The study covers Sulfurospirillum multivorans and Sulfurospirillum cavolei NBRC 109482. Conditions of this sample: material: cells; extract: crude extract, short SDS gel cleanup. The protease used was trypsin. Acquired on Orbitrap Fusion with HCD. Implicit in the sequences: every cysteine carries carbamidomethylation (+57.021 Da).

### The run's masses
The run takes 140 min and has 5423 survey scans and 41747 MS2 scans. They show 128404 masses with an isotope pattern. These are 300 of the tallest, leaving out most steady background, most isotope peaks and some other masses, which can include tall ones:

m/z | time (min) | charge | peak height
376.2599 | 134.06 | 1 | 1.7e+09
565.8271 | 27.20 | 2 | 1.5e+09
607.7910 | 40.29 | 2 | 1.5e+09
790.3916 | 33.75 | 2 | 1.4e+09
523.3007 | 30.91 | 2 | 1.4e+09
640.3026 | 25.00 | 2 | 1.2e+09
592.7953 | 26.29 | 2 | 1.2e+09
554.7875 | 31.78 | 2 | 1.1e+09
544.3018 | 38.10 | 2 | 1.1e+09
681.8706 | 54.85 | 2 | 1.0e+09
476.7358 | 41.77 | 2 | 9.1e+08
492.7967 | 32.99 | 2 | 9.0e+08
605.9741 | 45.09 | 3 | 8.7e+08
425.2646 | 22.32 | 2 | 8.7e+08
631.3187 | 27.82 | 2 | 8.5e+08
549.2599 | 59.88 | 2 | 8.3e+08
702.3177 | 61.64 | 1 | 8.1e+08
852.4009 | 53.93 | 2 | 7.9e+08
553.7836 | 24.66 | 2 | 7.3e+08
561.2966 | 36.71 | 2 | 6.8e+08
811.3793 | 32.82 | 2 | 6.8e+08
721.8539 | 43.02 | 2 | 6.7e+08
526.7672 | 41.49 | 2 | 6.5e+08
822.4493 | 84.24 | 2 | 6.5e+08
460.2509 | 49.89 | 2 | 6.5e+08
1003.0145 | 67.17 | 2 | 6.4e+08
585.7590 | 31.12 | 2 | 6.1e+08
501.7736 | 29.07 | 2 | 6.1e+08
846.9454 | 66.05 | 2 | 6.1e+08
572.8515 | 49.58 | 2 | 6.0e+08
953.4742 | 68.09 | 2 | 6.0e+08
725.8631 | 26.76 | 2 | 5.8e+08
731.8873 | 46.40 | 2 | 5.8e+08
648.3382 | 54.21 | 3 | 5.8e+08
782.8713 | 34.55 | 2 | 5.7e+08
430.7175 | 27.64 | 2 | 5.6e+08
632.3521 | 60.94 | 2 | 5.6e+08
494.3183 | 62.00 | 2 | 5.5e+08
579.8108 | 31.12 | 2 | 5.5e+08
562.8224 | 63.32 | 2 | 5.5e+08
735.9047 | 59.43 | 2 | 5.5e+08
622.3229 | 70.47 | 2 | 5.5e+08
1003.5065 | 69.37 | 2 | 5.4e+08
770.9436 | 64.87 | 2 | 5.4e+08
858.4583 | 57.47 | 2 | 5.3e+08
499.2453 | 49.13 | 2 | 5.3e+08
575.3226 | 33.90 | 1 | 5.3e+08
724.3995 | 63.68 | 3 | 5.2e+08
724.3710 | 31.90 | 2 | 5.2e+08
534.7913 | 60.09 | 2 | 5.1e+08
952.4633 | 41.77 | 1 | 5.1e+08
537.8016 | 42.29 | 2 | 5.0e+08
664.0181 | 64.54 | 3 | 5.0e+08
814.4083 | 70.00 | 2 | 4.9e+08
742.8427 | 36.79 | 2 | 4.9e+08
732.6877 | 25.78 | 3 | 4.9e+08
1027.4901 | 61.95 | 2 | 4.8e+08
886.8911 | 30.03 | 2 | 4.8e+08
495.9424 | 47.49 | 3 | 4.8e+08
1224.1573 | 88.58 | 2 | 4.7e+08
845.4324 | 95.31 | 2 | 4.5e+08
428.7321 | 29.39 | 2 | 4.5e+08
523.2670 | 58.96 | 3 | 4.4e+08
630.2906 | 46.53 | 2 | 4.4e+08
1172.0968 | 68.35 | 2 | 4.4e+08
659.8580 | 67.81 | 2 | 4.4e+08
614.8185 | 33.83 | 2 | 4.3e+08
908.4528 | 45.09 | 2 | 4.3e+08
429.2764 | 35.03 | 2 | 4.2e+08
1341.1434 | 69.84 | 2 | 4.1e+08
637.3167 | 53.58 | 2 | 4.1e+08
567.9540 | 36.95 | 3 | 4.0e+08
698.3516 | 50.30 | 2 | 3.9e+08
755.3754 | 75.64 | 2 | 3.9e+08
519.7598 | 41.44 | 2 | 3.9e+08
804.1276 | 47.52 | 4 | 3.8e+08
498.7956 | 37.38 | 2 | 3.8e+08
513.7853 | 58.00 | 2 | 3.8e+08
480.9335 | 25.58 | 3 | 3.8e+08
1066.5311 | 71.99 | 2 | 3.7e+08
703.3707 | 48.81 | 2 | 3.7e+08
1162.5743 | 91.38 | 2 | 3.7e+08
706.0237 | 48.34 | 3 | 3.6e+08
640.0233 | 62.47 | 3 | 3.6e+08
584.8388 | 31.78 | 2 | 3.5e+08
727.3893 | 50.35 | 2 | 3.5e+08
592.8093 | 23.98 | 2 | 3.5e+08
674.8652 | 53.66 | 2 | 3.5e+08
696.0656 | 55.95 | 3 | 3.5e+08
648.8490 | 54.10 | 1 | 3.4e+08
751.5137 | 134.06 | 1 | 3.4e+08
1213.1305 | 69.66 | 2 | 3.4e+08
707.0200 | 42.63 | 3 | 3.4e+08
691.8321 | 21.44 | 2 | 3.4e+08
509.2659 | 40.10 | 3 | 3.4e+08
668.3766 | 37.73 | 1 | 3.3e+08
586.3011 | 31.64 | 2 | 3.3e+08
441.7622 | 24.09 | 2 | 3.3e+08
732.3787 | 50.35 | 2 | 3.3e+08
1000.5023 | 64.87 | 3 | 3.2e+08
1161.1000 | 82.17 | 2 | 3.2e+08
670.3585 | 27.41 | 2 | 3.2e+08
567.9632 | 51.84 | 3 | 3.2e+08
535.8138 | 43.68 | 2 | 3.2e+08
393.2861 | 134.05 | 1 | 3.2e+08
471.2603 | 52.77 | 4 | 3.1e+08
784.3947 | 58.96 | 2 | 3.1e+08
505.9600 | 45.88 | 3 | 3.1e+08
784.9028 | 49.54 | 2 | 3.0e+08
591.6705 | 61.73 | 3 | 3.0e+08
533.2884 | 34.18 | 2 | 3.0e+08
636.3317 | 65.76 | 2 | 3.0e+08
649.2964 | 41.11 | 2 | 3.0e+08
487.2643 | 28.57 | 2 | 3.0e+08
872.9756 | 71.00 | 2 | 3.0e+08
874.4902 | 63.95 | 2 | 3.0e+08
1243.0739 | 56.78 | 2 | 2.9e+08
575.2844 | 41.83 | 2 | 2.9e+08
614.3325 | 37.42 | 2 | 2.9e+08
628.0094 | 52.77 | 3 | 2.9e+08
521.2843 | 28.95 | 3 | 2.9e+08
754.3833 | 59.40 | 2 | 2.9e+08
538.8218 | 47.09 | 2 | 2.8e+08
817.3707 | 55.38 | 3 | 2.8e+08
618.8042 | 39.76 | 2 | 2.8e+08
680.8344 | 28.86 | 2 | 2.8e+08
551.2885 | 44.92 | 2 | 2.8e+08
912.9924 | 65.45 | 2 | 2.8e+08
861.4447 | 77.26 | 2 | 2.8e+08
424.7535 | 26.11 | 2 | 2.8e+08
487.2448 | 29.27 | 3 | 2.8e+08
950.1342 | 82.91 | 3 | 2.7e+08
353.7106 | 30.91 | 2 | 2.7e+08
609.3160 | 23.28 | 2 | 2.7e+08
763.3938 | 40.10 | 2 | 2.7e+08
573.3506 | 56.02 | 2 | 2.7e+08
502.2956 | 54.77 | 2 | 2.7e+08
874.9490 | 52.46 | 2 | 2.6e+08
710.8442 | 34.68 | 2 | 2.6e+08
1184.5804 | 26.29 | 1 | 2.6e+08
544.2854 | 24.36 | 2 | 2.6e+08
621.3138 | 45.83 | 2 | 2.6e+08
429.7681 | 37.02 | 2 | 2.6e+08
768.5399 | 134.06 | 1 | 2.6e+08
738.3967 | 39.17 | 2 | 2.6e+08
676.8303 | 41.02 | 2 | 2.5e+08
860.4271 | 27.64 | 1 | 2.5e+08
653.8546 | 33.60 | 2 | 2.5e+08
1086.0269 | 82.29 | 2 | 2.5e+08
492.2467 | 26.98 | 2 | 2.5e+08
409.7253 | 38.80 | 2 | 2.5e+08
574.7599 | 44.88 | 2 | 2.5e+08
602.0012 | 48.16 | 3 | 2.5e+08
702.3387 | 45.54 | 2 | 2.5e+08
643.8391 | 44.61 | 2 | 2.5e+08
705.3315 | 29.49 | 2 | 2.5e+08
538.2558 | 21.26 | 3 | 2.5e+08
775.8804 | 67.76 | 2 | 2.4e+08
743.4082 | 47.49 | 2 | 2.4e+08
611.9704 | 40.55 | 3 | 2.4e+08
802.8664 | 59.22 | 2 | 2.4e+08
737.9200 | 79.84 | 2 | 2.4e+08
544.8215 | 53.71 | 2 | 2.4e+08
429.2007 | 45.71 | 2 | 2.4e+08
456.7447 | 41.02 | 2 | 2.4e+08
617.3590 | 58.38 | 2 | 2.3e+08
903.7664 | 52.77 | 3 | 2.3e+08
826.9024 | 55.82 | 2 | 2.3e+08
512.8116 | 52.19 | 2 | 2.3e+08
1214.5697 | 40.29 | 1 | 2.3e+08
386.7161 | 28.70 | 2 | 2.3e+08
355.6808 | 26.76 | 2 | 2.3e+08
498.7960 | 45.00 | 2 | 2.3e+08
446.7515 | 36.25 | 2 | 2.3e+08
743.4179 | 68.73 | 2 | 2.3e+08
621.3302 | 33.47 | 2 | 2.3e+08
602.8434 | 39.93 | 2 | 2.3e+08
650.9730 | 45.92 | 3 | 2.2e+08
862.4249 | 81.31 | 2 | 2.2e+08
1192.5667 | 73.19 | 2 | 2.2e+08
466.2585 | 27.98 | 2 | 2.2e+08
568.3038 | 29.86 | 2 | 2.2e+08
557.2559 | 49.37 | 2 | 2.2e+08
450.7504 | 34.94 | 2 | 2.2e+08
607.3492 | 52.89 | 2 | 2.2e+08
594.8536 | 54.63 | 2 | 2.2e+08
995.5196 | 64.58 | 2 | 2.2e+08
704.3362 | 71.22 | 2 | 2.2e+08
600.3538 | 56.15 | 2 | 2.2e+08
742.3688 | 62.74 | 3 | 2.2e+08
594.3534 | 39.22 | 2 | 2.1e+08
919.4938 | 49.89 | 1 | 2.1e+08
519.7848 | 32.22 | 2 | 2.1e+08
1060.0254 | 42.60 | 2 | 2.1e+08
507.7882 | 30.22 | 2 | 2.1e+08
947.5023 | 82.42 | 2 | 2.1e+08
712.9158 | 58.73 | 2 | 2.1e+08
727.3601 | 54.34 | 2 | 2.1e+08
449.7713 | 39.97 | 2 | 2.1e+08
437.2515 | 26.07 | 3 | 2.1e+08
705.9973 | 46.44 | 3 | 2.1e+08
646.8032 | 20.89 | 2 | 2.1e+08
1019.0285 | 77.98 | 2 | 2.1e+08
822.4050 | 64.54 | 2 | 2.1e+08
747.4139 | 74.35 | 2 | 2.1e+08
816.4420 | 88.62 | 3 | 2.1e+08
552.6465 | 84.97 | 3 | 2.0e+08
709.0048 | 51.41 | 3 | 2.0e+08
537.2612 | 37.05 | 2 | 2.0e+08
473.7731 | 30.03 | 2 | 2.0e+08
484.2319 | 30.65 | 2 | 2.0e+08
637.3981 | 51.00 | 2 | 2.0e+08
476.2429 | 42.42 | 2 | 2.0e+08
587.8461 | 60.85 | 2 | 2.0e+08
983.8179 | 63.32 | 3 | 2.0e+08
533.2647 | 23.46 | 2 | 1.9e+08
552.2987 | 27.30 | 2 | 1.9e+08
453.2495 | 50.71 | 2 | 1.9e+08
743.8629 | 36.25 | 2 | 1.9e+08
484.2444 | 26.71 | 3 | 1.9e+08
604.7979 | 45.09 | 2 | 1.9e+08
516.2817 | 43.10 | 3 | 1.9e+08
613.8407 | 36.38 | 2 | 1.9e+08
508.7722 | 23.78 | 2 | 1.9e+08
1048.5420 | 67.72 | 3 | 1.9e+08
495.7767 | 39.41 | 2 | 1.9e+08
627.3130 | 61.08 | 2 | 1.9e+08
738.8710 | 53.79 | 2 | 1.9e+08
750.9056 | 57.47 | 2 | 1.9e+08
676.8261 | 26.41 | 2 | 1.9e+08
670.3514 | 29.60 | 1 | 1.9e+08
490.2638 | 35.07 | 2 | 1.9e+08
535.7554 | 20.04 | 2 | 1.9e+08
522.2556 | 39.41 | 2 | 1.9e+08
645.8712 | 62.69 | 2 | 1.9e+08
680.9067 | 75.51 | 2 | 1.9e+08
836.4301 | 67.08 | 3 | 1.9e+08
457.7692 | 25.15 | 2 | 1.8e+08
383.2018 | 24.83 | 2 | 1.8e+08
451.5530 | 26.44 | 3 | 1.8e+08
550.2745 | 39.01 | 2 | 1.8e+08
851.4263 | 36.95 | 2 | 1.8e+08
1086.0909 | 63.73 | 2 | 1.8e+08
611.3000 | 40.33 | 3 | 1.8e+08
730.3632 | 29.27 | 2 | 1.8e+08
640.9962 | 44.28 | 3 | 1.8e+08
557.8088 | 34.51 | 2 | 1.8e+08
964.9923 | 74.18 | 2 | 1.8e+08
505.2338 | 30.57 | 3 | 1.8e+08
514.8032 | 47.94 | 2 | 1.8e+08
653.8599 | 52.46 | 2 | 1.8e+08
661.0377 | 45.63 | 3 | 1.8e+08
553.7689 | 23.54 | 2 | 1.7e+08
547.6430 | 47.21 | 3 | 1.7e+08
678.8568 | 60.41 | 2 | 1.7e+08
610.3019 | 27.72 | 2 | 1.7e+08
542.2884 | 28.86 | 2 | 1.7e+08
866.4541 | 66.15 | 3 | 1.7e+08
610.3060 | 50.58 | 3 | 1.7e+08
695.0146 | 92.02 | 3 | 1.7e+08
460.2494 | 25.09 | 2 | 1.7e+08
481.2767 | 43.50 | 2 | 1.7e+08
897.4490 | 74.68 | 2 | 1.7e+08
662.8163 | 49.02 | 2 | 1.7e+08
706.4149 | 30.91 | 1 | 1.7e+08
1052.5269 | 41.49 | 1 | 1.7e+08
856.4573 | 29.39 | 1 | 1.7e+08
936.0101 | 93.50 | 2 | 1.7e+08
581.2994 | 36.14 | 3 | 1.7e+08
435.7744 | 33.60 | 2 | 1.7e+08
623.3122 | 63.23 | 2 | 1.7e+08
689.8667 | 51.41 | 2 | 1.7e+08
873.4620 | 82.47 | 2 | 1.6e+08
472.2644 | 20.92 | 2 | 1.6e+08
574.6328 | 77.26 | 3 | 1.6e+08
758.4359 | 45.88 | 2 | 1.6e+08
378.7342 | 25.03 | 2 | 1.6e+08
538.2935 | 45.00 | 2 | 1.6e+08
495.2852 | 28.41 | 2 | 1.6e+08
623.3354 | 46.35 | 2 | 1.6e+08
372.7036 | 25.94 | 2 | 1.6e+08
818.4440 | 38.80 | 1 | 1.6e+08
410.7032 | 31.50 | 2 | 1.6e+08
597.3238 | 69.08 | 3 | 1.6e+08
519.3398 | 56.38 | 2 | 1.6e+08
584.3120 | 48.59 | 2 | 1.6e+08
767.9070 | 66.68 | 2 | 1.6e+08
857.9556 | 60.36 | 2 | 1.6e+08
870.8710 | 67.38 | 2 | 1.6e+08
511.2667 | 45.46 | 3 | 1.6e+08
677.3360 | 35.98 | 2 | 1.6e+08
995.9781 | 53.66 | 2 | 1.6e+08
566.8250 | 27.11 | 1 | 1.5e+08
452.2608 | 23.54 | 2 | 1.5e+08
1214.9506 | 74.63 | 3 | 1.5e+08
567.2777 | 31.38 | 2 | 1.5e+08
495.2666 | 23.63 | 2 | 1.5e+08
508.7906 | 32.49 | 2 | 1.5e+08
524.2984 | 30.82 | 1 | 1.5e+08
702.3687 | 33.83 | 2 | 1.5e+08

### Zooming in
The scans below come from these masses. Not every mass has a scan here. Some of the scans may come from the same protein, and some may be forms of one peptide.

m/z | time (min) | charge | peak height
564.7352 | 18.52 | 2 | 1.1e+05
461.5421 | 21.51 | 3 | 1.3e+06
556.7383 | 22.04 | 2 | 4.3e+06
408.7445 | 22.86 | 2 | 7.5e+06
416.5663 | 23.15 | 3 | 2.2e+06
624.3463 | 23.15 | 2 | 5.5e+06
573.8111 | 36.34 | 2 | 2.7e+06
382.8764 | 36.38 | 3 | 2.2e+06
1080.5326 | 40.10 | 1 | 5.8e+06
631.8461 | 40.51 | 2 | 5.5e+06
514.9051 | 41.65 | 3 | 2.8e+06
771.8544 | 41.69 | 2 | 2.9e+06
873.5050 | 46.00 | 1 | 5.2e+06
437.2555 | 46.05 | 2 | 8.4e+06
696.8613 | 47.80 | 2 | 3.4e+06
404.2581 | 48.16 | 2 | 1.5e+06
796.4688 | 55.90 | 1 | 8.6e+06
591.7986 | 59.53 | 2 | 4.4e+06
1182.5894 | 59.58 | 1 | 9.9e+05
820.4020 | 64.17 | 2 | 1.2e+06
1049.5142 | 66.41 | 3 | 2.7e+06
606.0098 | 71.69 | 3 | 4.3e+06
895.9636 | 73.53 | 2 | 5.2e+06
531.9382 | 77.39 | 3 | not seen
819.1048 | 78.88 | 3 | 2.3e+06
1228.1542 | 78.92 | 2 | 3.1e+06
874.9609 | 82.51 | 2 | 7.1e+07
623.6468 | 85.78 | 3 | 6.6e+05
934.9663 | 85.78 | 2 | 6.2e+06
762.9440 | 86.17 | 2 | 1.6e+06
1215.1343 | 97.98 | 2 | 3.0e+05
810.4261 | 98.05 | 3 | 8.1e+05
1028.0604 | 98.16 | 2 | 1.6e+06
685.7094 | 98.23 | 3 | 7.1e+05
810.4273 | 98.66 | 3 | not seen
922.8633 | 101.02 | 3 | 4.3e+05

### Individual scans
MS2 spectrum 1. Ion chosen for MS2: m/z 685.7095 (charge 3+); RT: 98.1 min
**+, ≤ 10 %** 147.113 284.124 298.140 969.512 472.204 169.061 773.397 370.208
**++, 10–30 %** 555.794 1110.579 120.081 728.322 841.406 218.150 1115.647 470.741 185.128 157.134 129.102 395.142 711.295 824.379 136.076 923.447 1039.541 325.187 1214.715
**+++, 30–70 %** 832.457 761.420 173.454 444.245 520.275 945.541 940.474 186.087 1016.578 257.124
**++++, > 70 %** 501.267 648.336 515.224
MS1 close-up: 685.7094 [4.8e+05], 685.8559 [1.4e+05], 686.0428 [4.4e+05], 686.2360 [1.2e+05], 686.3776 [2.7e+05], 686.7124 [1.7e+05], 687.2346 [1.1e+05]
Sequence: ANAIDNEIVVALALFGPEAK, firm
Source protein: PhoU-like protein (SMUL_2596, A0AA86AQB9)
Fragment annotation:
501.267 → y5
648.336 → y6
832.457 → y8
761.420 → y7
444.245 → y4
945.541 → y9
940.474 → b9
186.087 → b2
1016.578 → y10
257.124 → b3
1110.579 → b11
120.081 → immonium F
728.322 → b7
841.406 → b8
218.150 → y2
1115.647 → y11
185.128 → internal-AI
157.134 → internal-AI-28
129.102 → y1-18
711.295 → b7-17
824.379 → b8-17
923.447 → b9-17
1039.541 → b10
1214.715 → y12
147.113 → y1
284.124 → internal-GPE
298.140 → internal-PEA
472.204 → internal-IDNE
169.061 → b2-17
370.208 → b4

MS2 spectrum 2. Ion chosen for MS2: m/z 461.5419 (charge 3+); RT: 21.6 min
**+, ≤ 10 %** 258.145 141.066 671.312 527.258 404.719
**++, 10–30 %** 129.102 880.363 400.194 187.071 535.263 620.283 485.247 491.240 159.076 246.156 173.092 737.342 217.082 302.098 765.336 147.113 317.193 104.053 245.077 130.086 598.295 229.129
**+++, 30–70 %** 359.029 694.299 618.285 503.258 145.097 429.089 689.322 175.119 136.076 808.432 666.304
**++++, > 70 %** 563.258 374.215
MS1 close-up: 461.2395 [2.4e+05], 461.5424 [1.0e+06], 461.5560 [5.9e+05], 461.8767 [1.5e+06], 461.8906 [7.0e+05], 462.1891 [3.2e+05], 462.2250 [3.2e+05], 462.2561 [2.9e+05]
Sequence: NREYMADEGAAR, firm
Source protein: Protease HtpX homolog (htpX, A0AA86AMS4)
Fragment annotation:
563.258 → b4
374.215 → y4
694.299 → b5
618.285 → y6
503.258 → y5
689.322 → y7
175.119 → y1
136.076 → immonium Y
666.304 → a5
880.363 → b7
400.194 → b3
187.071 → internal-AD
535.263 → a4
485.247 → y5-18
159.076 → internal-AD-28
246.156 → y2
737.342 → a6
217.082 → internal-DE-28
302.098 → internal-DEG
765.336 → b6
317.193 → y3
104.053 → immonium M
245.077 → internal-DE
229.129 → y2-17
671.312 → y7-18

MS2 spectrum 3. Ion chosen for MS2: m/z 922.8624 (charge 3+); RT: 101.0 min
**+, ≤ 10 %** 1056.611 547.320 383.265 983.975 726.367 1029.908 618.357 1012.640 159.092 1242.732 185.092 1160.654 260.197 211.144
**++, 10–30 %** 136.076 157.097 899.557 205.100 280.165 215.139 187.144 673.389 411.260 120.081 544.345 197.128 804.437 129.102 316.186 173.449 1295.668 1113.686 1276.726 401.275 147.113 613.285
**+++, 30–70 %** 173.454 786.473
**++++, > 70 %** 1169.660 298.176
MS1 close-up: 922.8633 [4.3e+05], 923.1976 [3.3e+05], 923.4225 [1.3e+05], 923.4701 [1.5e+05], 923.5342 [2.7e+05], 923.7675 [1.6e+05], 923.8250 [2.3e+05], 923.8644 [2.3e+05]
Sequence: LTTLPESLGEIKELETLILEGNLLK, firm
Source protein: Leucine rich repeat domain-containing protein (SMUL_1206, A0AA86ALJ9)
Fragment annotation:
1169.660 → y21^2+
298.176 → b3-18
786.473 → y7
899.557 → y8
215.139 → b2
187.144 → y3^2+
673.389 → y6
411.260 → b4-18
544.345 → y5
197.128 → b2-18
129.102 → y1-18
316.186 → b3
1113.686 → y10
1276.726 → y23^2+
147.113 → y1
613.285 → internal-PESLGE
1056.611 → y19^2+
1012.640 → y9
1242.732 → y11
1160.654 → y21-18^2+
260.197 → y2
211.144 → internal-LP

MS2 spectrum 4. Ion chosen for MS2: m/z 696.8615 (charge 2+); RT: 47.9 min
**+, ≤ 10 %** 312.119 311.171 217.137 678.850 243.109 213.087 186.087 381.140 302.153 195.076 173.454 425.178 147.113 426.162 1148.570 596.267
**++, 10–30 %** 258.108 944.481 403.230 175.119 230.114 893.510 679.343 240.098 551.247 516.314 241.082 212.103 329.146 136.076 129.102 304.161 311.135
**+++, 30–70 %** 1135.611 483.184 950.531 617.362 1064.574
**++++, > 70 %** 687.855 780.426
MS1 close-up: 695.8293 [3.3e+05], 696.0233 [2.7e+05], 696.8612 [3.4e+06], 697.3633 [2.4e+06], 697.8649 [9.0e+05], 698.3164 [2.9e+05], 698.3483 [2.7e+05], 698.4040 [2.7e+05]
Sequence: QEANGLYTIVER, firm
Source protein: Protease HtpX homolog (htpX, A0AA86AMS4)
Fragment annotation:
687.855 → prec-18^2+
780.426 → y6
1135.611 → y10
483.184 → b5-17
950.531 → y8
617.362 → y5
1064.574 → y9
258.108 → b2
403.230 → y3
175.119 → y1
230.114 → a2
893.510 → y7
240.098 → b2-18
516.314 → y4
241.082 → b2-17
329.146 → b3
136.076 → immonium Y
304.161 → y2
311.135 → b3-18
312.119 → b3-17
243.109 → internal-ANG
186.087 → internal-AN
425.178 → b4-18
426.162 → b4-17
596.267 → b6-17

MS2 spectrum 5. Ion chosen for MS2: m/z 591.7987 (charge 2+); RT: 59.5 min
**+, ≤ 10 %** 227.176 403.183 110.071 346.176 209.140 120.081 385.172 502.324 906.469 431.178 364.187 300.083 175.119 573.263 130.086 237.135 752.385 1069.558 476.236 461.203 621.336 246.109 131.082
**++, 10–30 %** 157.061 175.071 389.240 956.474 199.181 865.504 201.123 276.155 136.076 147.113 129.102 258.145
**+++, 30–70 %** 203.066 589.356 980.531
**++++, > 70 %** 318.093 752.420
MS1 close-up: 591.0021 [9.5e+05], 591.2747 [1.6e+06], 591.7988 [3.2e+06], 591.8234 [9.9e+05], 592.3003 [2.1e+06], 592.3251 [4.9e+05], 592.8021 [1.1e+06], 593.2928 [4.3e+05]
Sequence: SDDLYSILEK, firm
Source protein: PhoU-like protein (SMUL_2596, A0AA86AQB9)
Fragment annotation:
318.093 → b3
752.420 → y6
203.066 → b2
589.356 → y5
980.531 → y8
175.071 → a2
389.240 → y3
865.504 → y7
201.123 → internal-SI
276.155 → y2
136.076 → immonium Y
147.113 → y1
129.102 → y1-18
258.145 → y2-18
403.183 → a4
346.176 → internal-LYS-18
502.324 → y4
431.178 → b4
364.187 → internal-LYS
300.083 → b3-18
130.086 → y1-17
Further peaks fit a co-eluting peptide: ILGFYIAEEK, charge 2, m/z 591.82; its peaks: b2 227.176, y4 476.236, y6 752.385, y8 956.474, y9 1069.558

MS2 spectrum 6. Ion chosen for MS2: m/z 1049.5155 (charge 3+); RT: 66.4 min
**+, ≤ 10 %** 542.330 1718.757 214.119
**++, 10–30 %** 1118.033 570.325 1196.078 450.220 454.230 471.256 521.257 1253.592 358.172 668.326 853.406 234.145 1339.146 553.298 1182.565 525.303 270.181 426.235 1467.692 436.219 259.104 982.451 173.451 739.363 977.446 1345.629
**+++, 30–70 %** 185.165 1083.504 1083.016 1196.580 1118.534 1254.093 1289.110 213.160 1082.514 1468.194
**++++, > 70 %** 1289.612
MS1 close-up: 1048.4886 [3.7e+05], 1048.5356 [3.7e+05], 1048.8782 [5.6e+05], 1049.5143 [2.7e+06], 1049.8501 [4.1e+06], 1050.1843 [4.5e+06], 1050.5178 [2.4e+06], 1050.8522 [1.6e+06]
Sequence: VLGSNVADGVAPLHVNEEYVTENAFASESK, firm
Source protein: Flagellar assembly protein FliH (fliH, A0AA86DYN7)
Fragment annotation:
1289.612 → y24^2+ iso1
185.165 → a2
1083.504 → y10
1083.016 → y19^2+ iso1
1196.580 → y22^2+ iso1
1118.534 → y20^2+ iso1
1254.093 → y23^2+ iso1
1289.110 → y24^2+
213.160 → b2
1082.514 → y19^2+
1468.194 → y28^2+ iso1
1118.033 → y20^2+
570.325 → b6
1196.078 → y22^2+
450.220 → y4
454.230 → b5-17
471.256 → b5
521.257 → y5
1253.592 → y23^2+
358.172 → internal-GSNV
668.326 → y6
853.406 → y8
234.145 → y2
553.298 → b6-17
1182.565 → y11
270.181 → b3
1467.692 → y28^2+
259.104 → internal-GSN
982.451 → y9
739.363 → y7
977.446 → y17^2+
1345.629 → y12
542.330 → a6
214.119 → internal-NV

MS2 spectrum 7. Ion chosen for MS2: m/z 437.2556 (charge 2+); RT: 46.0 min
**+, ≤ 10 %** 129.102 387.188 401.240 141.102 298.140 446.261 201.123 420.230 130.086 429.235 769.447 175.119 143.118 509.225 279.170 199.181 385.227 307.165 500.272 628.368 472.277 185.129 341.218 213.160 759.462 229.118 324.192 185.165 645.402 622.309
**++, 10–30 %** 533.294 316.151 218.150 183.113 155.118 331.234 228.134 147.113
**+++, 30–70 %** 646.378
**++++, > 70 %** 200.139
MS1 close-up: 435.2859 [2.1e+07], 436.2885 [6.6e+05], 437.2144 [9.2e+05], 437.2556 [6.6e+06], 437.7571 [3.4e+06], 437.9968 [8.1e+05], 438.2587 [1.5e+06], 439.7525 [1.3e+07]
Sequence: NILSDIAK, firm
Source protein: PhoU-like protein (SMUL_2596, A0AA86AQB9)
Fragment annotation:
200.139 → a2
646.378 → y6
533.294 → y5
316.151 → internal-LSD
218.150 → y2
331.234 → y3
228.134 → b2
147.113 → y1
129.102 → y1-18
387.188 → internal-SDIA
298.140 → internal-LSD-18
446.261 → y4
201.123 → y2-17
130.086 → y1-17
429.235 → y4-17
628.368 → y6-18
185.129 → internal-IA
341.218 → b3
759.462 → y7
229.118 → internal-DI
324.192 → b3-17

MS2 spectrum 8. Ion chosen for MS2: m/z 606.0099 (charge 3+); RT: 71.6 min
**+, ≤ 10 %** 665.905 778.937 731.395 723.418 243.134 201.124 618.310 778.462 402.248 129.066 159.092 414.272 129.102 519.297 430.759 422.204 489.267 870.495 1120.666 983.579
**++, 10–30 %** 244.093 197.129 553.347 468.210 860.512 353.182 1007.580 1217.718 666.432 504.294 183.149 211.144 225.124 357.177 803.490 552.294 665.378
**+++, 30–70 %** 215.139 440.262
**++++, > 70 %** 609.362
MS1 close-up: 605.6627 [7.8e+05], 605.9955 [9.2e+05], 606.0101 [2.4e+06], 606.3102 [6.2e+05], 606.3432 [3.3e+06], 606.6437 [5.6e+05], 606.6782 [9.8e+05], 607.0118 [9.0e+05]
Sequence: EIQDIPLFGHIIPAPR, firm
Source protein: 1-acyl-sn-glycerol-3-phosphate acyltransferase (plsC, A0AA86DYG8)
Fragment annotation:
609.362 → y11^2+
215.139 → a2
440.262 → y4
244.093 → internal-QD
553.347 → y5
468.210 → b4-18
860.512 → y8
353.182 → b3-18
1007.580 → y9
1217.718 → y11
666.432 → y6
504.294 → y9^2+
183.149 → internal-IP-28
211.144 → internal-IP
225.124 → b2-18
357.177 → internal-IQD
803.490 → y7
552.294 → internal-PLFGH
665.378 → internal-PLFGHI
665.905 → y12^2+
778.937 → y14-17^2+
723.418 → y13^2+
243.134 → b2
402.248 → y7^2+
430.759 → y8^2+
1120.666 → y10

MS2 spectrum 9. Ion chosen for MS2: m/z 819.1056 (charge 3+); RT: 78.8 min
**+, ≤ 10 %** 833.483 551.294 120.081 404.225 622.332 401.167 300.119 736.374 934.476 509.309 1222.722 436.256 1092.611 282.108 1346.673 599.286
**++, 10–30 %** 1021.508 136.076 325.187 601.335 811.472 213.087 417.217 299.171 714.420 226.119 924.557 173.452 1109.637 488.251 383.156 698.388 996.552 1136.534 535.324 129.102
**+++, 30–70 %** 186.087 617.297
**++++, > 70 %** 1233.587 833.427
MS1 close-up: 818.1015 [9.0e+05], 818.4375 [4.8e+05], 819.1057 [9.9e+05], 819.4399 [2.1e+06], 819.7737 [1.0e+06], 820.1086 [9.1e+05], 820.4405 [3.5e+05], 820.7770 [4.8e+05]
Sequence: ANLPLPQVYIIPDSTPNAFATGR, firm
Source protein: Protease HtpX homolog (htpX, A0AA86AMS4)
Fragment annotation:
1233.587 → y12
833.427 → y8
186.087 → b2
617.297 → y12^2+
1021.508 → y10
136.076 → immonium Y
325.187 → internal-NLP
601.335 → internal-PQVYI
213.087 → internal-PD
417.217 → y8^2+
299.171 → b3
714.420 → internal-PQVYII
226.119 → internal-PQ
1109.637 → b10
488.251 → internal-PQVY
698.388 → internal-PLPQVY
996.552 → b9
1136.534 → y11
535.324 → internal-PLPQV
833.483 → b8
551.294 → y5
120.081 → immonium F
404.225 → y4
622.332 → y6
401.167 → internal-PDST
300.119 → internal-PDS
736.374 → y7
934.476 → y9
509.309 → b5
1222.722 → b11
436.256 → internal-PLPQ
1092.611 → b10-17
282.108 → internal-PDS-18
1346.673 → y13

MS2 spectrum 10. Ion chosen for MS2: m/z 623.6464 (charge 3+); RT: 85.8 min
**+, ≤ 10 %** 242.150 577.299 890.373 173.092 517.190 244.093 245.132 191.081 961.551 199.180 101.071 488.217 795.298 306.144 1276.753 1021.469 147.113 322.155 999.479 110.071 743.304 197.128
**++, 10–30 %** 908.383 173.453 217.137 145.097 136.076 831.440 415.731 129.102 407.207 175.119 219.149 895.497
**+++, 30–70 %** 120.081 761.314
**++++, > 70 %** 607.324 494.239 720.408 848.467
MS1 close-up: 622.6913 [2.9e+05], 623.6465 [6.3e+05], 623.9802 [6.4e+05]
Sequence: MIDQSADFIQILSTMR, firm
Source protein: PhoU-like protein (SMUL_2596, A0AA86AQB9)
Fragment annotation:
607.324 → y5
494.239 → y4
720.408 → y6
848.467 → y7
120.081 → immonium F
761.314 → b7
908.383 → b8
217.137 → a2
831.440 → y7-17
415.731 → y7-18^2+
407.207 → y3
175.119 → y1
242.150 → internal-IQ
890.373 → b8-18
244.093 → internal-DQ
245.132 → b2
961.551 → y8
101.071 → immonium Q
488.217 → b4
1021.469 → b9
743.304 → b7-18

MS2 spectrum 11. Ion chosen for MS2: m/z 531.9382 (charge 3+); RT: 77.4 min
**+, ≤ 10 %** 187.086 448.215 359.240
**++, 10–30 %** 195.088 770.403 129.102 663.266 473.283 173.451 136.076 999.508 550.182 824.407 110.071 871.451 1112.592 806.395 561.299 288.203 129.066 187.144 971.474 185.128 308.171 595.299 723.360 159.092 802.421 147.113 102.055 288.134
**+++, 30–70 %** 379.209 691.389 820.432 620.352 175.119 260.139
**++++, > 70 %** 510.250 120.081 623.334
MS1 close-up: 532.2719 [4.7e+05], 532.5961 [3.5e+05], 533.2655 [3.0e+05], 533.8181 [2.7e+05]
Sequence: TWGHLQTFLMGFR, firm
Source protein: 1-acyl-sn-glycerol-3-phosphate acyltransferase (plsC, A0AA86DYG8)
Fragment annotation:
510.250 → y4
120.081 → immonium F
623.334 → y5
379.209 → y3
175.119 → y1
260.139 → a2
195.088 → internal-GH
770.403 → y6
999.508 → y8
824.407 → b7
110.071 → immonium H
871.451 → y7
1112.592 → y9
806.395 → b7-18
971.474 → b8
308.171 → internal-GHL
595.299 → b5
723.360 → b6
159.092 → immonium W
288.134 → b2

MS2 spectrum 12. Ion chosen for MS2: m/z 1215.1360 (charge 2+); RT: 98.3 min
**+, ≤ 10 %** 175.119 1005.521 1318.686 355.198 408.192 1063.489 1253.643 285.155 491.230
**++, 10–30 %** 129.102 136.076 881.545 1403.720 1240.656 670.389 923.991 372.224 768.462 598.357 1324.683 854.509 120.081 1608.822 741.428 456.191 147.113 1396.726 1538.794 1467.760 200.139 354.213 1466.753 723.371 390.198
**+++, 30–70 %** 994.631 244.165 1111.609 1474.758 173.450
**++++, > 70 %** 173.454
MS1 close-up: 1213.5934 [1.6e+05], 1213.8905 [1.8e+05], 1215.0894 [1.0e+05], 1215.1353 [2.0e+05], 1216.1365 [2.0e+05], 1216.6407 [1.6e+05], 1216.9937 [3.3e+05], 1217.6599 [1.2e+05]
Sequence: IPYFTTVAAAAAATTAIEYIQDK, tentative
Source protein: Carbamoyl phosphate synthase large chain (carB, A0AA86E1A4), if the peptide is right
Fragment annotation:
129.102 → y1-18
136.076 → immonium Y
120.081 → immonium F
147.113 → y1
723.371 → b6
390.198 → y3

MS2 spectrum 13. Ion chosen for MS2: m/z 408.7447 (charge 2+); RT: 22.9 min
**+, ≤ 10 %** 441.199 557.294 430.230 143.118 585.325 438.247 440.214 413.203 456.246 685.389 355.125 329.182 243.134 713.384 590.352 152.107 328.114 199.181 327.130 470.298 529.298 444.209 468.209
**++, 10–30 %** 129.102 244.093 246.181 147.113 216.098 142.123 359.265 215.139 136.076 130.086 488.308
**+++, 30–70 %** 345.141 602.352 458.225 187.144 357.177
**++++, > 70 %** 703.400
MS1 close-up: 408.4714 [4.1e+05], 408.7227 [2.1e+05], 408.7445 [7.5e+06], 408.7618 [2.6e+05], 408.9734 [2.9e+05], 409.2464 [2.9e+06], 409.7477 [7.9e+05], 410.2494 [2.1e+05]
Sequence: ITNELVK, firm
Source protein: PhoU-like protein (SMUL_2596, A0AA86AQB9)
Fragment annotation:
703.400 → y6
345.141 → internal-TNE
602.352 → y5
458.225 → b4
187.144 → a2
357.177 → internal-NEL
129.102 → y1-18
244.093 → internal-NE
246.181 → y2
147.113 → y1
216.098 → internal-TN
359.265 → y3
215.139 → b2
130.086 → y1-17
488.308 → y4
441.199 → b4-17
430.230 → a4
585.325 → y5-17
440.214 → b4-18
456.246 → internal-NELV
685.389 → y6-18
329.182 → b3
243.134 → internal-EL
327.130 → internal-TNE-18
470.298 → y4-18

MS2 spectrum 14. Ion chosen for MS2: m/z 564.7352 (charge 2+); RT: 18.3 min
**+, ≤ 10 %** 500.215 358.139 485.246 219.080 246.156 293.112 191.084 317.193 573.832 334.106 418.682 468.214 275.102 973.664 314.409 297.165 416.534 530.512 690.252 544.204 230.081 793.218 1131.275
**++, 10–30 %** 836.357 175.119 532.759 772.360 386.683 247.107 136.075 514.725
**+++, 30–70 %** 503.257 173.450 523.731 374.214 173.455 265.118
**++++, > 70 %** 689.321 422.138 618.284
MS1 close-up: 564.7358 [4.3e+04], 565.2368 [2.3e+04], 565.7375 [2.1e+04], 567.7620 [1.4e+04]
Against scan 2, the neutral mass is about 254.15 Da lighter. Recurring here: that scan's y1, y2, y3, y4, y5, y6 and y7.
Sequence: EYM[Oxidation]ADEGAAR, firm
Source protein: Protease HtpX homolog (htpX, A0AA86AMS4)
Fragment annotation:
689.321 → y7
422.138 → b3-18
618.284 → y6
503.257 → y5
374.214 → y4
265.118 → a2
836.357 → y8
175.119 → y1
772.360 → y8-64
386.683 → y8-64^2+
136.075 → immonium Y
500.215 → y9^2+
485.246 → y5-18
219.080 → internal-M[Oxidation]A
246.156 → y2
293.112 → b2
191.084 → internal-M[Oxidation]A-28
317.193 → y3
334.106 → internal-M[Oxidation]AD
418.682 → y8^2+
468.214 → y9-64^2+
275.102 → b2-18

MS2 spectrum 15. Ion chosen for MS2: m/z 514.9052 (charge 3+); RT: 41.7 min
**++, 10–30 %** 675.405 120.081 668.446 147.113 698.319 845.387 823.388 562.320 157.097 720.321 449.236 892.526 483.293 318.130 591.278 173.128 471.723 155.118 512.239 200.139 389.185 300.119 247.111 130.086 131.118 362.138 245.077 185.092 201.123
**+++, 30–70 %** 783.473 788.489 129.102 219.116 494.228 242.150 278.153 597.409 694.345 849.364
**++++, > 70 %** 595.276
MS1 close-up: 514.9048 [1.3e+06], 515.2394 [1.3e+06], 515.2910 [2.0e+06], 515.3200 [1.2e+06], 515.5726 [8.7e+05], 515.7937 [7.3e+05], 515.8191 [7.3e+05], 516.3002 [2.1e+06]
Sequence: AKDEFEEVTSEMK, firm
Source protein: Flagellar assembly protein FliH (fliH, A0AA86DYN7)
Fragment annotation:
595.276 → y5
129.102 → y1-18
494.228 → y4
278.153 → y2
694.345 → y6
849.364 → b7
120.081 → immonium F
147.113 → y1
823.388 → y7
720.321 → b6
318.130 → internal-TSE
591.278 → b5
200.139 → b2
389.185 → y3-18
300.119 → internal-TSE-18
130.086 → y1-17
Further peaks fit a co-eluting peptide: IQILLTNSK, charge 2, m/z 515.32; its peaks: b2 242.150, y4 449.236, y5 562.320, y6 675.405, y7 788.489

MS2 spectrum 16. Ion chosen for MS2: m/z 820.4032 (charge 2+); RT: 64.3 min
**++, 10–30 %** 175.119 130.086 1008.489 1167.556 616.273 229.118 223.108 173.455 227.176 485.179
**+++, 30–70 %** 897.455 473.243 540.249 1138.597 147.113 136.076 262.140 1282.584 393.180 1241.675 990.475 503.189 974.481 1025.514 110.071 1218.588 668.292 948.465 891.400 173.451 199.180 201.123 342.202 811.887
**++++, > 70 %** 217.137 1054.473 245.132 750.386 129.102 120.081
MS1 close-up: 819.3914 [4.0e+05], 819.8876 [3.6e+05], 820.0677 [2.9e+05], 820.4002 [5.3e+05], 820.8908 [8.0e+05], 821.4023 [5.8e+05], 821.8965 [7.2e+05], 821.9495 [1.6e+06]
Sequence: MLIDLGSEISM[Oxidation]ASEK, good
Source protein: PhoU-like protein (SMUL_2596, A0AA86AQB9)
Fragment annotation:
217.137 → a2
1054.473 → y10
245.132 → b2
129.102 → y1-18
473.243 → b4
147.113 → y1
1282.584 → y12
990.475 → y10-64
1218.588 → y12-64
668.292 → y6
342.202 → internal-LID
811.887 → prec-17^2+
130.086 → y1-17
1167.556 → y11
Further peaks fit a co-eluting peptide: YSNHIQFPIFMDK, charge 2, m/z 820.40; its peaks: y2 262.140, y3 393.180, y4 540.249, y6 750.386, y7 897.455, y8 1025.514, y9 1138.597

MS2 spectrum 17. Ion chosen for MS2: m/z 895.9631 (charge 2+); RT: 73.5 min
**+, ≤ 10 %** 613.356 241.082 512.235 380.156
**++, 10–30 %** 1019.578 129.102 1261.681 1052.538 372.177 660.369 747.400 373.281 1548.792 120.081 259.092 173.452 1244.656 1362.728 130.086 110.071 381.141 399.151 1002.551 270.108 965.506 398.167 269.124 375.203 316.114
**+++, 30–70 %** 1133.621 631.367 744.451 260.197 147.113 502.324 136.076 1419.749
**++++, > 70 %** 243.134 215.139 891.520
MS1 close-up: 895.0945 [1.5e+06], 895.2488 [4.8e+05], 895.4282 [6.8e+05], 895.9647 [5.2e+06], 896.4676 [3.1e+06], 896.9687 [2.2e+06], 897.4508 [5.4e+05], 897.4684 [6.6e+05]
Sequence: IEEGTQNQFIEELLK, firm
Source protein: Flagellar assembly protein FliH (fliH, A0AA86DYN7)
Fragment annotation:
243.134 → b2
215.139 → a2
891.520 → y7
1133.621 → y9
631.367 → y5
744.451 → y6
260.197 → y2
147.113 → y1
502.324 → y4
1419.749 → y12
1019.578 → y8
129.102 → y1-18
1261.681 → y10
372.177 → b3
373.281 → y3
1548.792 → y13
120.081 → immonium F
259.092 → internal-EE
1244.656 → y10-17
1362.728 → y11
130.086 → y1-17
1002.551 → y8-17
316.114 → internal-EEG
613.356 → y5-18
241.082 → internal-EE-18
512.235 → b5-18

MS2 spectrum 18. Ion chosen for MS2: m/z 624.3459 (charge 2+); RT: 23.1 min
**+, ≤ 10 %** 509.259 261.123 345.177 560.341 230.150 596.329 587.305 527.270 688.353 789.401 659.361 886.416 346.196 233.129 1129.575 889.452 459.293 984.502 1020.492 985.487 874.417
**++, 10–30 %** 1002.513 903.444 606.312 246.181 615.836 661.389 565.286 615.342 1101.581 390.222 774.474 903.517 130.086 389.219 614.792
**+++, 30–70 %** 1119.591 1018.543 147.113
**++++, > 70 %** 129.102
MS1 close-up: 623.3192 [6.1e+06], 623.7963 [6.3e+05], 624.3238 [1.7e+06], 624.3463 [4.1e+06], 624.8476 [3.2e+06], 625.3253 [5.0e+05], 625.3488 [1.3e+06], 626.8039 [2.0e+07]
Sequence: KTDELTTNVVK, firm
Source protein: Flagellar assembly protein FliH (fliH, A0AA86DYN7)
Fragment annotation:
129.102 → y1-18
1119.591 → y10
1018.543 → y9
147.113 → y1
1002.513 → b9
903.444 → b8
246.181 → y2
615.836 → prec-17^2+
661.389 → y6
615.342 → prec-18^2+
1101.581 → b10
774.474 → y7
903.517 → y8
130.086 → y1-17
345.177 → b3
560.341 → y5
230.150 → b2
587.305 → b5
688.353 → b6
789.401 → b7
886.416 → b8-17
459.293 → y4
984.502 → b9-18
985.487 → b9-17

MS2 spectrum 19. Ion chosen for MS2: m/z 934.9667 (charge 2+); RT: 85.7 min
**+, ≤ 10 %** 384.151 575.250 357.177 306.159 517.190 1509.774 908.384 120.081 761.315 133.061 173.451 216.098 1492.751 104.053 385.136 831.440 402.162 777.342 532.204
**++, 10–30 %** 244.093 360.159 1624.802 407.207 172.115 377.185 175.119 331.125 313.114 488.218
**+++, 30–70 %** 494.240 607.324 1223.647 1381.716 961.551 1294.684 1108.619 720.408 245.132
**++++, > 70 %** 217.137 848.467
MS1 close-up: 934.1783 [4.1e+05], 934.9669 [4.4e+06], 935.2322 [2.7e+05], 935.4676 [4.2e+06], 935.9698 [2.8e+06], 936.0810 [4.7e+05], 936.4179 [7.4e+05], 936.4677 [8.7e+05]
The same neutral mass as scan 10, at another charge and at about the same time. The peaks in common include scan 10's b8, y1, y3, y4, y5, y6, y7 and y8.
Sequence: MIDQSADFIQILSTMR, firm
Source protein: PhoU-like protein (SMUL_2596, A0AA86AQB9)
Fragment annotation:
217.137 → a2
848.467 → y7
494.240 → y4
607.324 → y5
1223.647 → y10
1381.716 → y12
961.551 → y8
1294.684 → y11
1108.619 → y9
720.408 → y6
245.132 → b2
244.093 → internal-DQ
360.159 → b3
1624.802 → y14
407.207 → y3
175.119 → y1
331.125 → internal-DQS
313.114 → internal-DQS-18
488.218 → b4
575.250 → b5
357.177 → internal-IDQ
306.159 → y2
1509.774 → y13
908.384 → b8
120.081 → immonium F
761.315 → b7
216.098 → internal-QS
1492.751 → y13-17
104.053 → immonium M
831.440 → y7-17
402.162 → internal-DQSA

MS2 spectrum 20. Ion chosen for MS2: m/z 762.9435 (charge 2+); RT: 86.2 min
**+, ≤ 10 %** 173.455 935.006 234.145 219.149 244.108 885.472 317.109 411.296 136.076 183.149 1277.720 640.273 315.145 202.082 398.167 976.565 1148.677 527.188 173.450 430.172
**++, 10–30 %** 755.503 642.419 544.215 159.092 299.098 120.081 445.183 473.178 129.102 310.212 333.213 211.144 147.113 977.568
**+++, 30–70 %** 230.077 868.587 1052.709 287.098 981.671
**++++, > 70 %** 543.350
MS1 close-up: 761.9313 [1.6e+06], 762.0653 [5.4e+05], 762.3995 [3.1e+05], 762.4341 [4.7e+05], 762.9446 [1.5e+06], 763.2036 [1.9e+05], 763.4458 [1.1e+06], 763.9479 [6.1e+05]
Sequence: NDGWAILLVPIVSK, firm
Source protein: Glycosyltransferase (SMUL_3188, A0AA86AQ85)
Fragment annotation:
543.350 → y5
230.077 → b2
868.587 → y8
1052.709 → y10
287.098 → b3
981.671 → y9
755.503 → y7
642.419 → y6
544.215 → b5
159.092 → immonium W
445.183 → a4
473.178 → b4
129.102 → y1-18
310.212 → internal-LVP
333.213 → y3
211.144 → internal-PI
147.113 → y1
234.145 → y2
244.108 → internal-GW
411.296 → internal-AILL
183.149 → internal-PI-28
640.273 → b6-17
315.145 → internal-GWA
202.082 → a2
527.188 → b5-17
430.172 → internal-DGWA

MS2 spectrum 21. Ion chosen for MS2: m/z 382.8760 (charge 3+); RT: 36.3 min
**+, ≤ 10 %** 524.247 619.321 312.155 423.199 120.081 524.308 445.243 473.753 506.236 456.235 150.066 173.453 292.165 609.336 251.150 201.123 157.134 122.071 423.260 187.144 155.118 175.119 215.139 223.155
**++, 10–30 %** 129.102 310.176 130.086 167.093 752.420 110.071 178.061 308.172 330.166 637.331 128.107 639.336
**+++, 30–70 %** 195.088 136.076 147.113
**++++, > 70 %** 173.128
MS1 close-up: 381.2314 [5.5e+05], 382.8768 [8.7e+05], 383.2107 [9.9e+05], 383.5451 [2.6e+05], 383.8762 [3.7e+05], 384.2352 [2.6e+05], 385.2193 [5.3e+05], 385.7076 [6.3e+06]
Sequence: SIGHLDTLYK, firm
Source protein: Flagellar assembly protein FliH (fliH, A0AA86DYN7)
Fragment annotation:
173.128 → a2
195.088 → internal-GH
136.076 → immonium Y
147.113 → y1
129.102 → y1-18
310.176 → y2
130.086 → y1-17
167.093 → internal-GH-28
752.420 → y6
110.071 → immonium H
308.172 → internal-IGH
330.166 → internal-LDT
639.336 → y5
312.155 → internal-LDT-18
423.199 → internal-GHLD
524.308 → y4
445.243 → y7^2+
473.753 → y8^2+
292.165 → y2-18
251.150 → internal-HL
201.123 → b2
423.260 → y3
187.144 → internal-TL-28
215.139 → internal-TL
223.155 → internal-HL-28

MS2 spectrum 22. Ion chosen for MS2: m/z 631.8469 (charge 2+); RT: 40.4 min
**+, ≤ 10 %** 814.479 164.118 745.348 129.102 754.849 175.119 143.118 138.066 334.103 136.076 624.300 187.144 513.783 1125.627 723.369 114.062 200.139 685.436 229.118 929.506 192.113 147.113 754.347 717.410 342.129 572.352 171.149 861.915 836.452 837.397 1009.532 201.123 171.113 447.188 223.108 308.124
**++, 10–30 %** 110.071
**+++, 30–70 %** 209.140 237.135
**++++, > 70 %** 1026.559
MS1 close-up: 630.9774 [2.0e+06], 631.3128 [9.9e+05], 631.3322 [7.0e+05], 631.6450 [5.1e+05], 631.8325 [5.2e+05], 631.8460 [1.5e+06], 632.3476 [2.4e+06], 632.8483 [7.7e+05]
Sequence: HVPDEIVNIAR, firm
Source protein: Flagellar assembly protein FliH (fliH, A0AA86DYN7)
Fragment annotation:
1026.559 → y9
209.140 → a2
237.135 → b2
110.071 → immonium H
814.479 → y7
175.119 → y1
513.783 → y9^2+
1125.627 → y10
685.436 → y6
929.506 → y8
342.129 → internal-PDE
572.352 → y5
1009.532 → y9-17

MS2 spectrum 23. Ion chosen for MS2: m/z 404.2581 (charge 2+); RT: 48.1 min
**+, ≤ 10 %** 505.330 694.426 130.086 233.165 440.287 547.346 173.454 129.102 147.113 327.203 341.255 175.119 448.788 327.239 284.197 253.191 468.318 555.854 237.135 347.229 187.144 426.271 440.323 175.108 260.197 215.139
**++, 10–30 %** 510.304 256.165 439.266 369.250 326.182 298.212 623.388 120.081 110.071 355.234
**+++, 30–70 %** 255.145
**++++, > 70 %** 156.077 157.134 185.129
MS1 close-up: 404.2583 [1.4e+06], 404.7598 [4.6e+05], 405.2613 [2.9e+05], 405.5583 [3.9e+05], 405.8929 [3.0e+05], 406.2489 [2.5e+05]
Sequence: LALALAVH, firm
Source protein: 1-acyl-sn-glycerol-3-phosphate acyltransferase (plsC, A0AA86DYG8)
Fragment annotation:
156.077 → y1
157.134 → a2
185.129 → b2
255.145 → y2
510.304 → y5
256.165 → internal-ALA
439.266 → y4
369.250 → b4
326.182 → y3
298.212 → b3
623.388 → y6
110.071 → immonium H
355.234 → internal-ALAV
694.426 → y7
341.255 → a4
284.197 → internal-LAV
237.135 → y2-18

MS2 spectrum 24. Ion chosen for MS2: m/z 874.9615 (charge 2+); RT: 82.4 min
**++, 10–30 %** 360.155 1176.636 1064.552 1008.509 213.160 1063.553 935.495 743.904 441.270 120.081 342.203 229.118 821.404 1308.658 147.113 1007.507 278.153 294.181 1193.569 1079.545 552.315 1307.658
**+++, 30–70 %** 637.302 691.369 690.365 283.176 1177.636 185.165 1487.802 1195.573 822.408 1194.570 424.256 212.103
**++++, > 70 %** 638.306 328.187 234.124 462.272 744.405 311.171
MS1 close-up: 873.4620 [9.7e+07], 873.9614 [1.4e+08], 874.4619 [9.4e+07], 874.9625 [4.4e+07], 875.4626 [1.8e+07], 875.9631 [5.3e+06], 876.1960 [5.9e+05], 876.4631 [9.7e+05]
Sequence: no peptide assigned

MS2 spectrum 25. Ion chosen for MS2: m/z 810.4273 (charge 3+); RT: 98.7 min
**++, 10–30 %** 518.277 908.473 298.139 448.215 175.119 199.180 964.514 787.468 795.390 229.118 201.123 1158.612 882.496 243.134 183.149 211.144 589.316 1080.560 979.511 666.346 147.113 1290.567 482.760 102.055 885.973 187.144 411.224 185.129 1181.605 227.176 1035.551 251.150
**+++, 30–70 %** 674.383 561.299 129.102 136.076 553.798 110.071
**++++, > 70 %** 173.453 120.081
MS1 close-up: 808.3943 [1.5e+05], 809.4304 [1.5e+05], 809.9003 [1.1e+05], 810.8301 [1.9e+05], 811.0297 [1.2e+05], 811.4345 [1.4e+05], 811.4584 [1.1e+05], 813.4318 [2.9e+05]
Sequence: IPYFTTVAAAAAATTAIEYIQDK, firm
Source protein: Carbamoyl phosphate synthase large chain (carB, A0AA86E1A4)
Fragment annotation:
120.081 → immonium F
129.102 → y1-18
136.076 → immonium Y
908.473 → y7
964.514 → b9
795.390 → y6
183.149 → a2
211.144 → b2
1080.560 → y9
979.511 → y8
666.346 → y5
147.113 → y1
102.055 → immonium E
1181.605 → y10
1035.551 → b10

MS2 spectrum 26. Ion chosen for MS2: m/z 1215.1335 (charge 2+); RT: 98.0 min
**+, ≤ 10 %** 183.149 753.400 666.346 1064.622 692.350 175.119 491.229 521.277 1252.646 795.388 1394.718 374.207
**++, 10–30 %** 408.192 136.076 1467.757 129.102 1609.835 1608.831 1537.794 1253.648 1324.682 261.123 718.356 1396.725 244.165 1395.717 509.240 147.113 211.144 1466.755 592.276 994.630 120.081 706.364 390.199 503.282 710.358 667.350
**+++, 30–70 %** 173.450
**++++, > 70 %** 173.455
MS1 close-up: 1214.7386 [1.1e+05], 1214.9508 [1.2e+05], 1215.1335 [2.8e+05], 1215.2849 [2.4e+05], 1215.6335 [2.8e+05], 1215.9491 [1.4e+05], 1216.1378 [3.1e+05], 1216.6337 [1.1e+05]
The same neutral mass as scan 25, in a different charge state. Shared peaks include that scan's b2, y1, y5 and y6.
Sequence: IPYFTTVAAAAAATTAIEYIQDK, good
Source protein: Carbamoyl phosphate synthase large chain (carB, A0AA86E1A4)
Fragment annotation:
408.192 → internal-PYF
136.076 → immonium Y
129.102 → y1-18
509.240 → internal-PYFT
147.113 → y1
211.144 → b2
120.081 → immonium F
390.199 → y3
503.282 → y4
183.149 → a2
666.346 → y5
521.277 → b4
1252.646 → y11
795.388 → y6
1394.718 → y13
374.207 → b3

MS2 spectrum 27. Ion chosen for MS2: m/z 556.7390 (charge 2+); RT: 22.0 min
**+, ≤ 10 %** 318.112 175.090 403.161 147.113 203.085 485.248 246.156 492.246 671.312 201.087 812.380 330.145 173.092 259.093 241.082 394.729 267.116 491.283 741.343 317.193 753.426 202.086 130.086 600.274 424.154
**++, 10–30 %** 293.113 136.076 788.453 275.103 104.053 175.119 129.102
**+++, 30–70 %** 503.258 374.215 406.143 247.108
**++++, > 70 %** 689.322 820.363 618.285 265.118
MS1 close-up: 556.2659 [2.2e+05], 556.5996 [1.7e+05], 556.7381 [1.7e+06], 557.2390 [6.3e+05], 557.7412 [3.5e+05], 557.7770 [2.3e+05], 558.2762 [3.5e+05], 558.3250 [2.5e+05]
Relative to scan 14, this peptide measures about 15.99 Da lighter. Shared peaks include scan 14's b2, y1, y2, y3, y4, y5, y6 and y7. Shifted by that mass: scan 14's y8 to 820.363.
Sequence: EYMADEGAAR, firm
Source protein: Protease HtpX homolog (htpX, A0AA86AMS4)
Fragment annotation:
689.322 → y7
820.363 → y8
618.285 → y6
265.118 → a2
503.258 → y5
374.215 → y4
406.143 → b3-18
293.113 → b2
136.076 → immonium Y
275.103 → b2-18
104.053 → immonium M
175.119 → y1
318.112 → internal-MAD
175.090 → internal-MA-28
203.085 → internal-MA
485.248 → y5-18
246.156 → y2
671.312 → y7-18
317.193 → y3
600.274 → y6-18
424.154 → b3

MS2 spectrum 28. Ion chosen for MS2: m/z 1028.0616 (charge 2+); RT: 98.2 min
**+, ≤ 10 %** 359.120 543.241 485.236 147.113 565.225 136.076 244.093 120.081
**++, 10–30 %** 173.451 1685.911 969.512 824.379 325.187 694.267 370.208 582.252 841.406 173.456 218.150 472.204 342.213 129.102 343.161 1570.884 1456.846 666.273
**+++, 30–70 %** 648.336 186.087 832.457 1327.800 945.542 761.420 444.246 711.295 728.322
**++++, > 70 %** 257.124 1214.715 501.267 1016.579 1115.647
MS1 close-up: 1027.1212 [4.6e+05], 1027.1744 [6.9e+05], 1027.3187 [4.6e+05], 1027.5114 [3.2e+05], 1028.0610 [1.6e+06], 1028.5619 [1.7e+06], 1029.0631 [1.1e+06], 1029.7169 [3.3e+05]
The same neutral mass as scan 1, in a different charge state and at about the same time. Recurring here: that scan's y5, y6, y7, y8, y9, y10, y11 and y12.
Sequence: ANAIDNEIVVALALFGPEAK, firm
Source protein: PhoU-like protein (SMUL_2596, A0AA86AQB9)
Fragment annotation:
257.124 → b3
1214.715 → y12
501.267 → y5
1016.579 → y10
1115.647 → y11
648.336 → y6
186.087 → b2
832.457 → y8
1327.800 → y13
945.542 → y9
761.420 → y7
444.246 → y4
711.295 → b7-17
728.322 → b7
1685.911 → y16
824.379 → b8-17
370.208 → b4
582.252 → b6-17
841.406 → b8
218.150 → y2
472.204 → internal-IDNE
342.213 → a4
129.102 → y1-18
343.161 → internal-IDN
1570.884 → y15
1456.846 → y14
359.120 → internal-DNE
485.236 → b5
147.113 → y1
244.093 → internal-NE
120.081 → immonium F

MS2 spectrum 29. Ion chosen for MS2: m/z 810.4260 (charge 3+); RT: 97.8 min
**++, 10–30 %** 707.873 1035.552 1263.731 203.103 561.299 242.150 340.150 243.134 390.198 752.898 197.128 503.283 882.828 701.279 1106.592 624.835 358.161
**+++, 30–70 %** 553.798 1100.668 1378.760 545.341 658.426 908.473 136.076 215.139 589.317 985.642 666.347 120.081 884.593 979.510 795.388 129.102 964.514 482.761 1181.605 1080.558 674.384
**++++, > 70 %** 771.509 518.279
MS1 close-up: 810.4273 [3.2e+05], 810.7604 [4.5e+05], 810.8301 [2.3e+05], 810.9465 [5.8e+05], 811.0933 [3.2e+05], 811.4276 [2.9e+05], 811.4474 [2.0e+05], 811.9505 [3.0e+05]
Same neutral mass as scan 26, in a different charge state and at about the same time. Recurring here: scan 26's y3, y4, y5 and y6.
Sequence: IPYFTTVAAAAAATTAIEYIQDK, firm
Source protein: Carbamoyl phosphate synthase large chain (carB, A0AA86E1A4)
Fragment annotation:
908.473 → y7
136.076 → immonium Y
666.347 → y5
120.081 → immonium F
979.510 → y8
795.388 → y6
129.102 → y1-18
964.514 → b9
1181.605 → y10
1080.558 → y9
1035.552 → b10
242.150 → internal-VAA
390.198 → y3
503.283 → y4
1106.592 → b11

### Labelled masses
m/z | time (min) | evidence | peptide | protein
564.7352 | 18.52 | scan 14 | EYM[Oxidation]ADEGAAR | htpX
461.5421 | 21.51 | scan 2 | NREYMADEGAAR | htpX
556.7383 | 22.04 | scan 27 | EYMADEGAAR | htpX
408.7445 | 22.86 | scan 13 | ITNELVK | PhoU-like protein (A0AA86AQB9)
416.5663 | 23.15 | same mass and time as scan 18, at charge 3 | KTDELTTNVVK | fliH
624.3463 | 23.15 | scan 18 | KTDELTTNVVK | fliH
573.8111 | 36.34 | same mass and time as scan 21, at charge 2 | SIGHLDTLYK | fliH
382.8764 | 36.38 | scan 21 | SIGHLDTLYK | fliH
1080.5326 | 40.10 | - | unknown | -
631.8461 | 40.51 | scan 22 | HVPDEIVNIAR | fliH
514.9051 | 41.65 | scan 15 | AKDEFEEVTSEMK | fliH
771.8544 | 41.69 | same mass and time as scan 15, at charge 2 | AKDEFEEVTSEMK | fliH
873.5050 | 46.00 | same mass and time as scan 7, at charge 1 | NILSDIAK | PhoU-like protein (A0AA86AQB9)
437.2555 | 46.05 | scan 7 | NILSDIAK | PhoU-like protein (A0AA86AQB9)
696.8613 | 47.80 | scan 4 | QEANGLYTIVER | htpX
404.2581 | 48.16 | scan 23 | LALALAVH | plsC
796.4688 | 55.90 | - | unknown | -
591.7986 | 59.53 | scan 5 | SDDLYSILEK | PhoU-like protein (A0AA86AQB9)
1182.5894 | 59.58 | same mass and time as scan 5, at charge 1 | SDDLYSILEK | PhoU-like protein (A0AA86AQB9)
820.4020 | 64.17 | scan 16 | MLIDLGSEISM[Oxidation]ASEK | PhoU-like protein (A0AA86AQB9)
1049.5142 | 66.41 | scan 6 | VLGSNVADGVAPLHVNEEYVTENAFASESK | fliH
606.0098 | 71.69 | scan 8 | EIQDIPLFGHIIPAPR | plsC
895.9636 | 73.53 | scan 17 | IEEGTQNQFIEELLK | fliH
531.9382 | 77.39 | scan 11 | TWGHLQTFLMGFR | plsC
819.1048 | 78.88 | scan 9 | ANLPLPQVYIIPDSTPNAFATGR | htpX
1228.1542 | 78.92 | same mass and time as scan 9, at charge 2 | ANLPLPQVYIIPDSTPNAFATGR | htpX
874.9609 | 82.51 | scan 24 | unknown | -
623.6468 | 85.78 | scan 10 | MIDQSADFIQILSTMR | PhoU-like protein (A0AA86AQB9)
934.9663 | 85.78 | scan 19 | MIDQSADFIQILSTMR | PhoU-like protein (A0AA86AQB9)
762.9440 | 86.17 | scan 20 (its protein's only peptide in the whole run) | NDGWAILLVPIVSK | Glycosyltransferase (A0AA86AQ85) (rests on one peptide)
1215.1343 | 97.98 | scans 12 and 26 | IPYFTTVAAAAAATTAIEYIQDK | carB
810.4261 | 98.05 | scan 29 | IPYFTTVAAAAAATTAIEYIQDK | carB
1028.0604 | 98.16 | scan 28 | ANAIDNEIVVALALFGPEAK | PhoU-like protein (A0AA86AQB9)
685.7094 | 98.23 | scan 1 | ANAIDNEIVVALALFGPEAK | PhoU-like protein (A0AA86AQB9)
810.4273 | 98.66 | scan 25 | IPYFTTVAAAAAATTAIEYIQDK | carB
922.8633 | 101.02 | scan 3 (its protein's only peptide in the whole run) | LTTLPESLGEIKELETLILEGNLLK | Leucine rich repeat domain-containing protein (A0AA86ALJ9) (rests on one peptide)

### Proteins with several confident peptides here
- Scans 1, 5, 7, 10, 13, 16, 19 and 28: 6 peptides of PhoU-like protein (SMUL_2596, A0AA86AQB9). These scans cover residues 15-29, 56-75, 86-92 and 161-194 of its 222 residues.
- Scans 2, 4, 9, 14 and 27: 4 peptides of Protease HtpX homolog (htpX, A0AA86AMS4). These scans cover residues 64-75, 80-102 and 200-211 of its 283 residues.
- Scans 6, 15, 17, 18, 21 and 22: 6 peptides of Flagellar assembly protein FliH (fliH, A0AA86DYN7). These scans cover residues 23-89, 124-136 and 142-151 of its 267 residues.
- Scans 8, 11 and 23: 3 peptides of 1-acyl-sn-glycerol-3-phosphate acyltransferase (plsC, A0AA86DYG8). These scans cover residues 28-40, 82-97 and 210-217 of its 217 residues.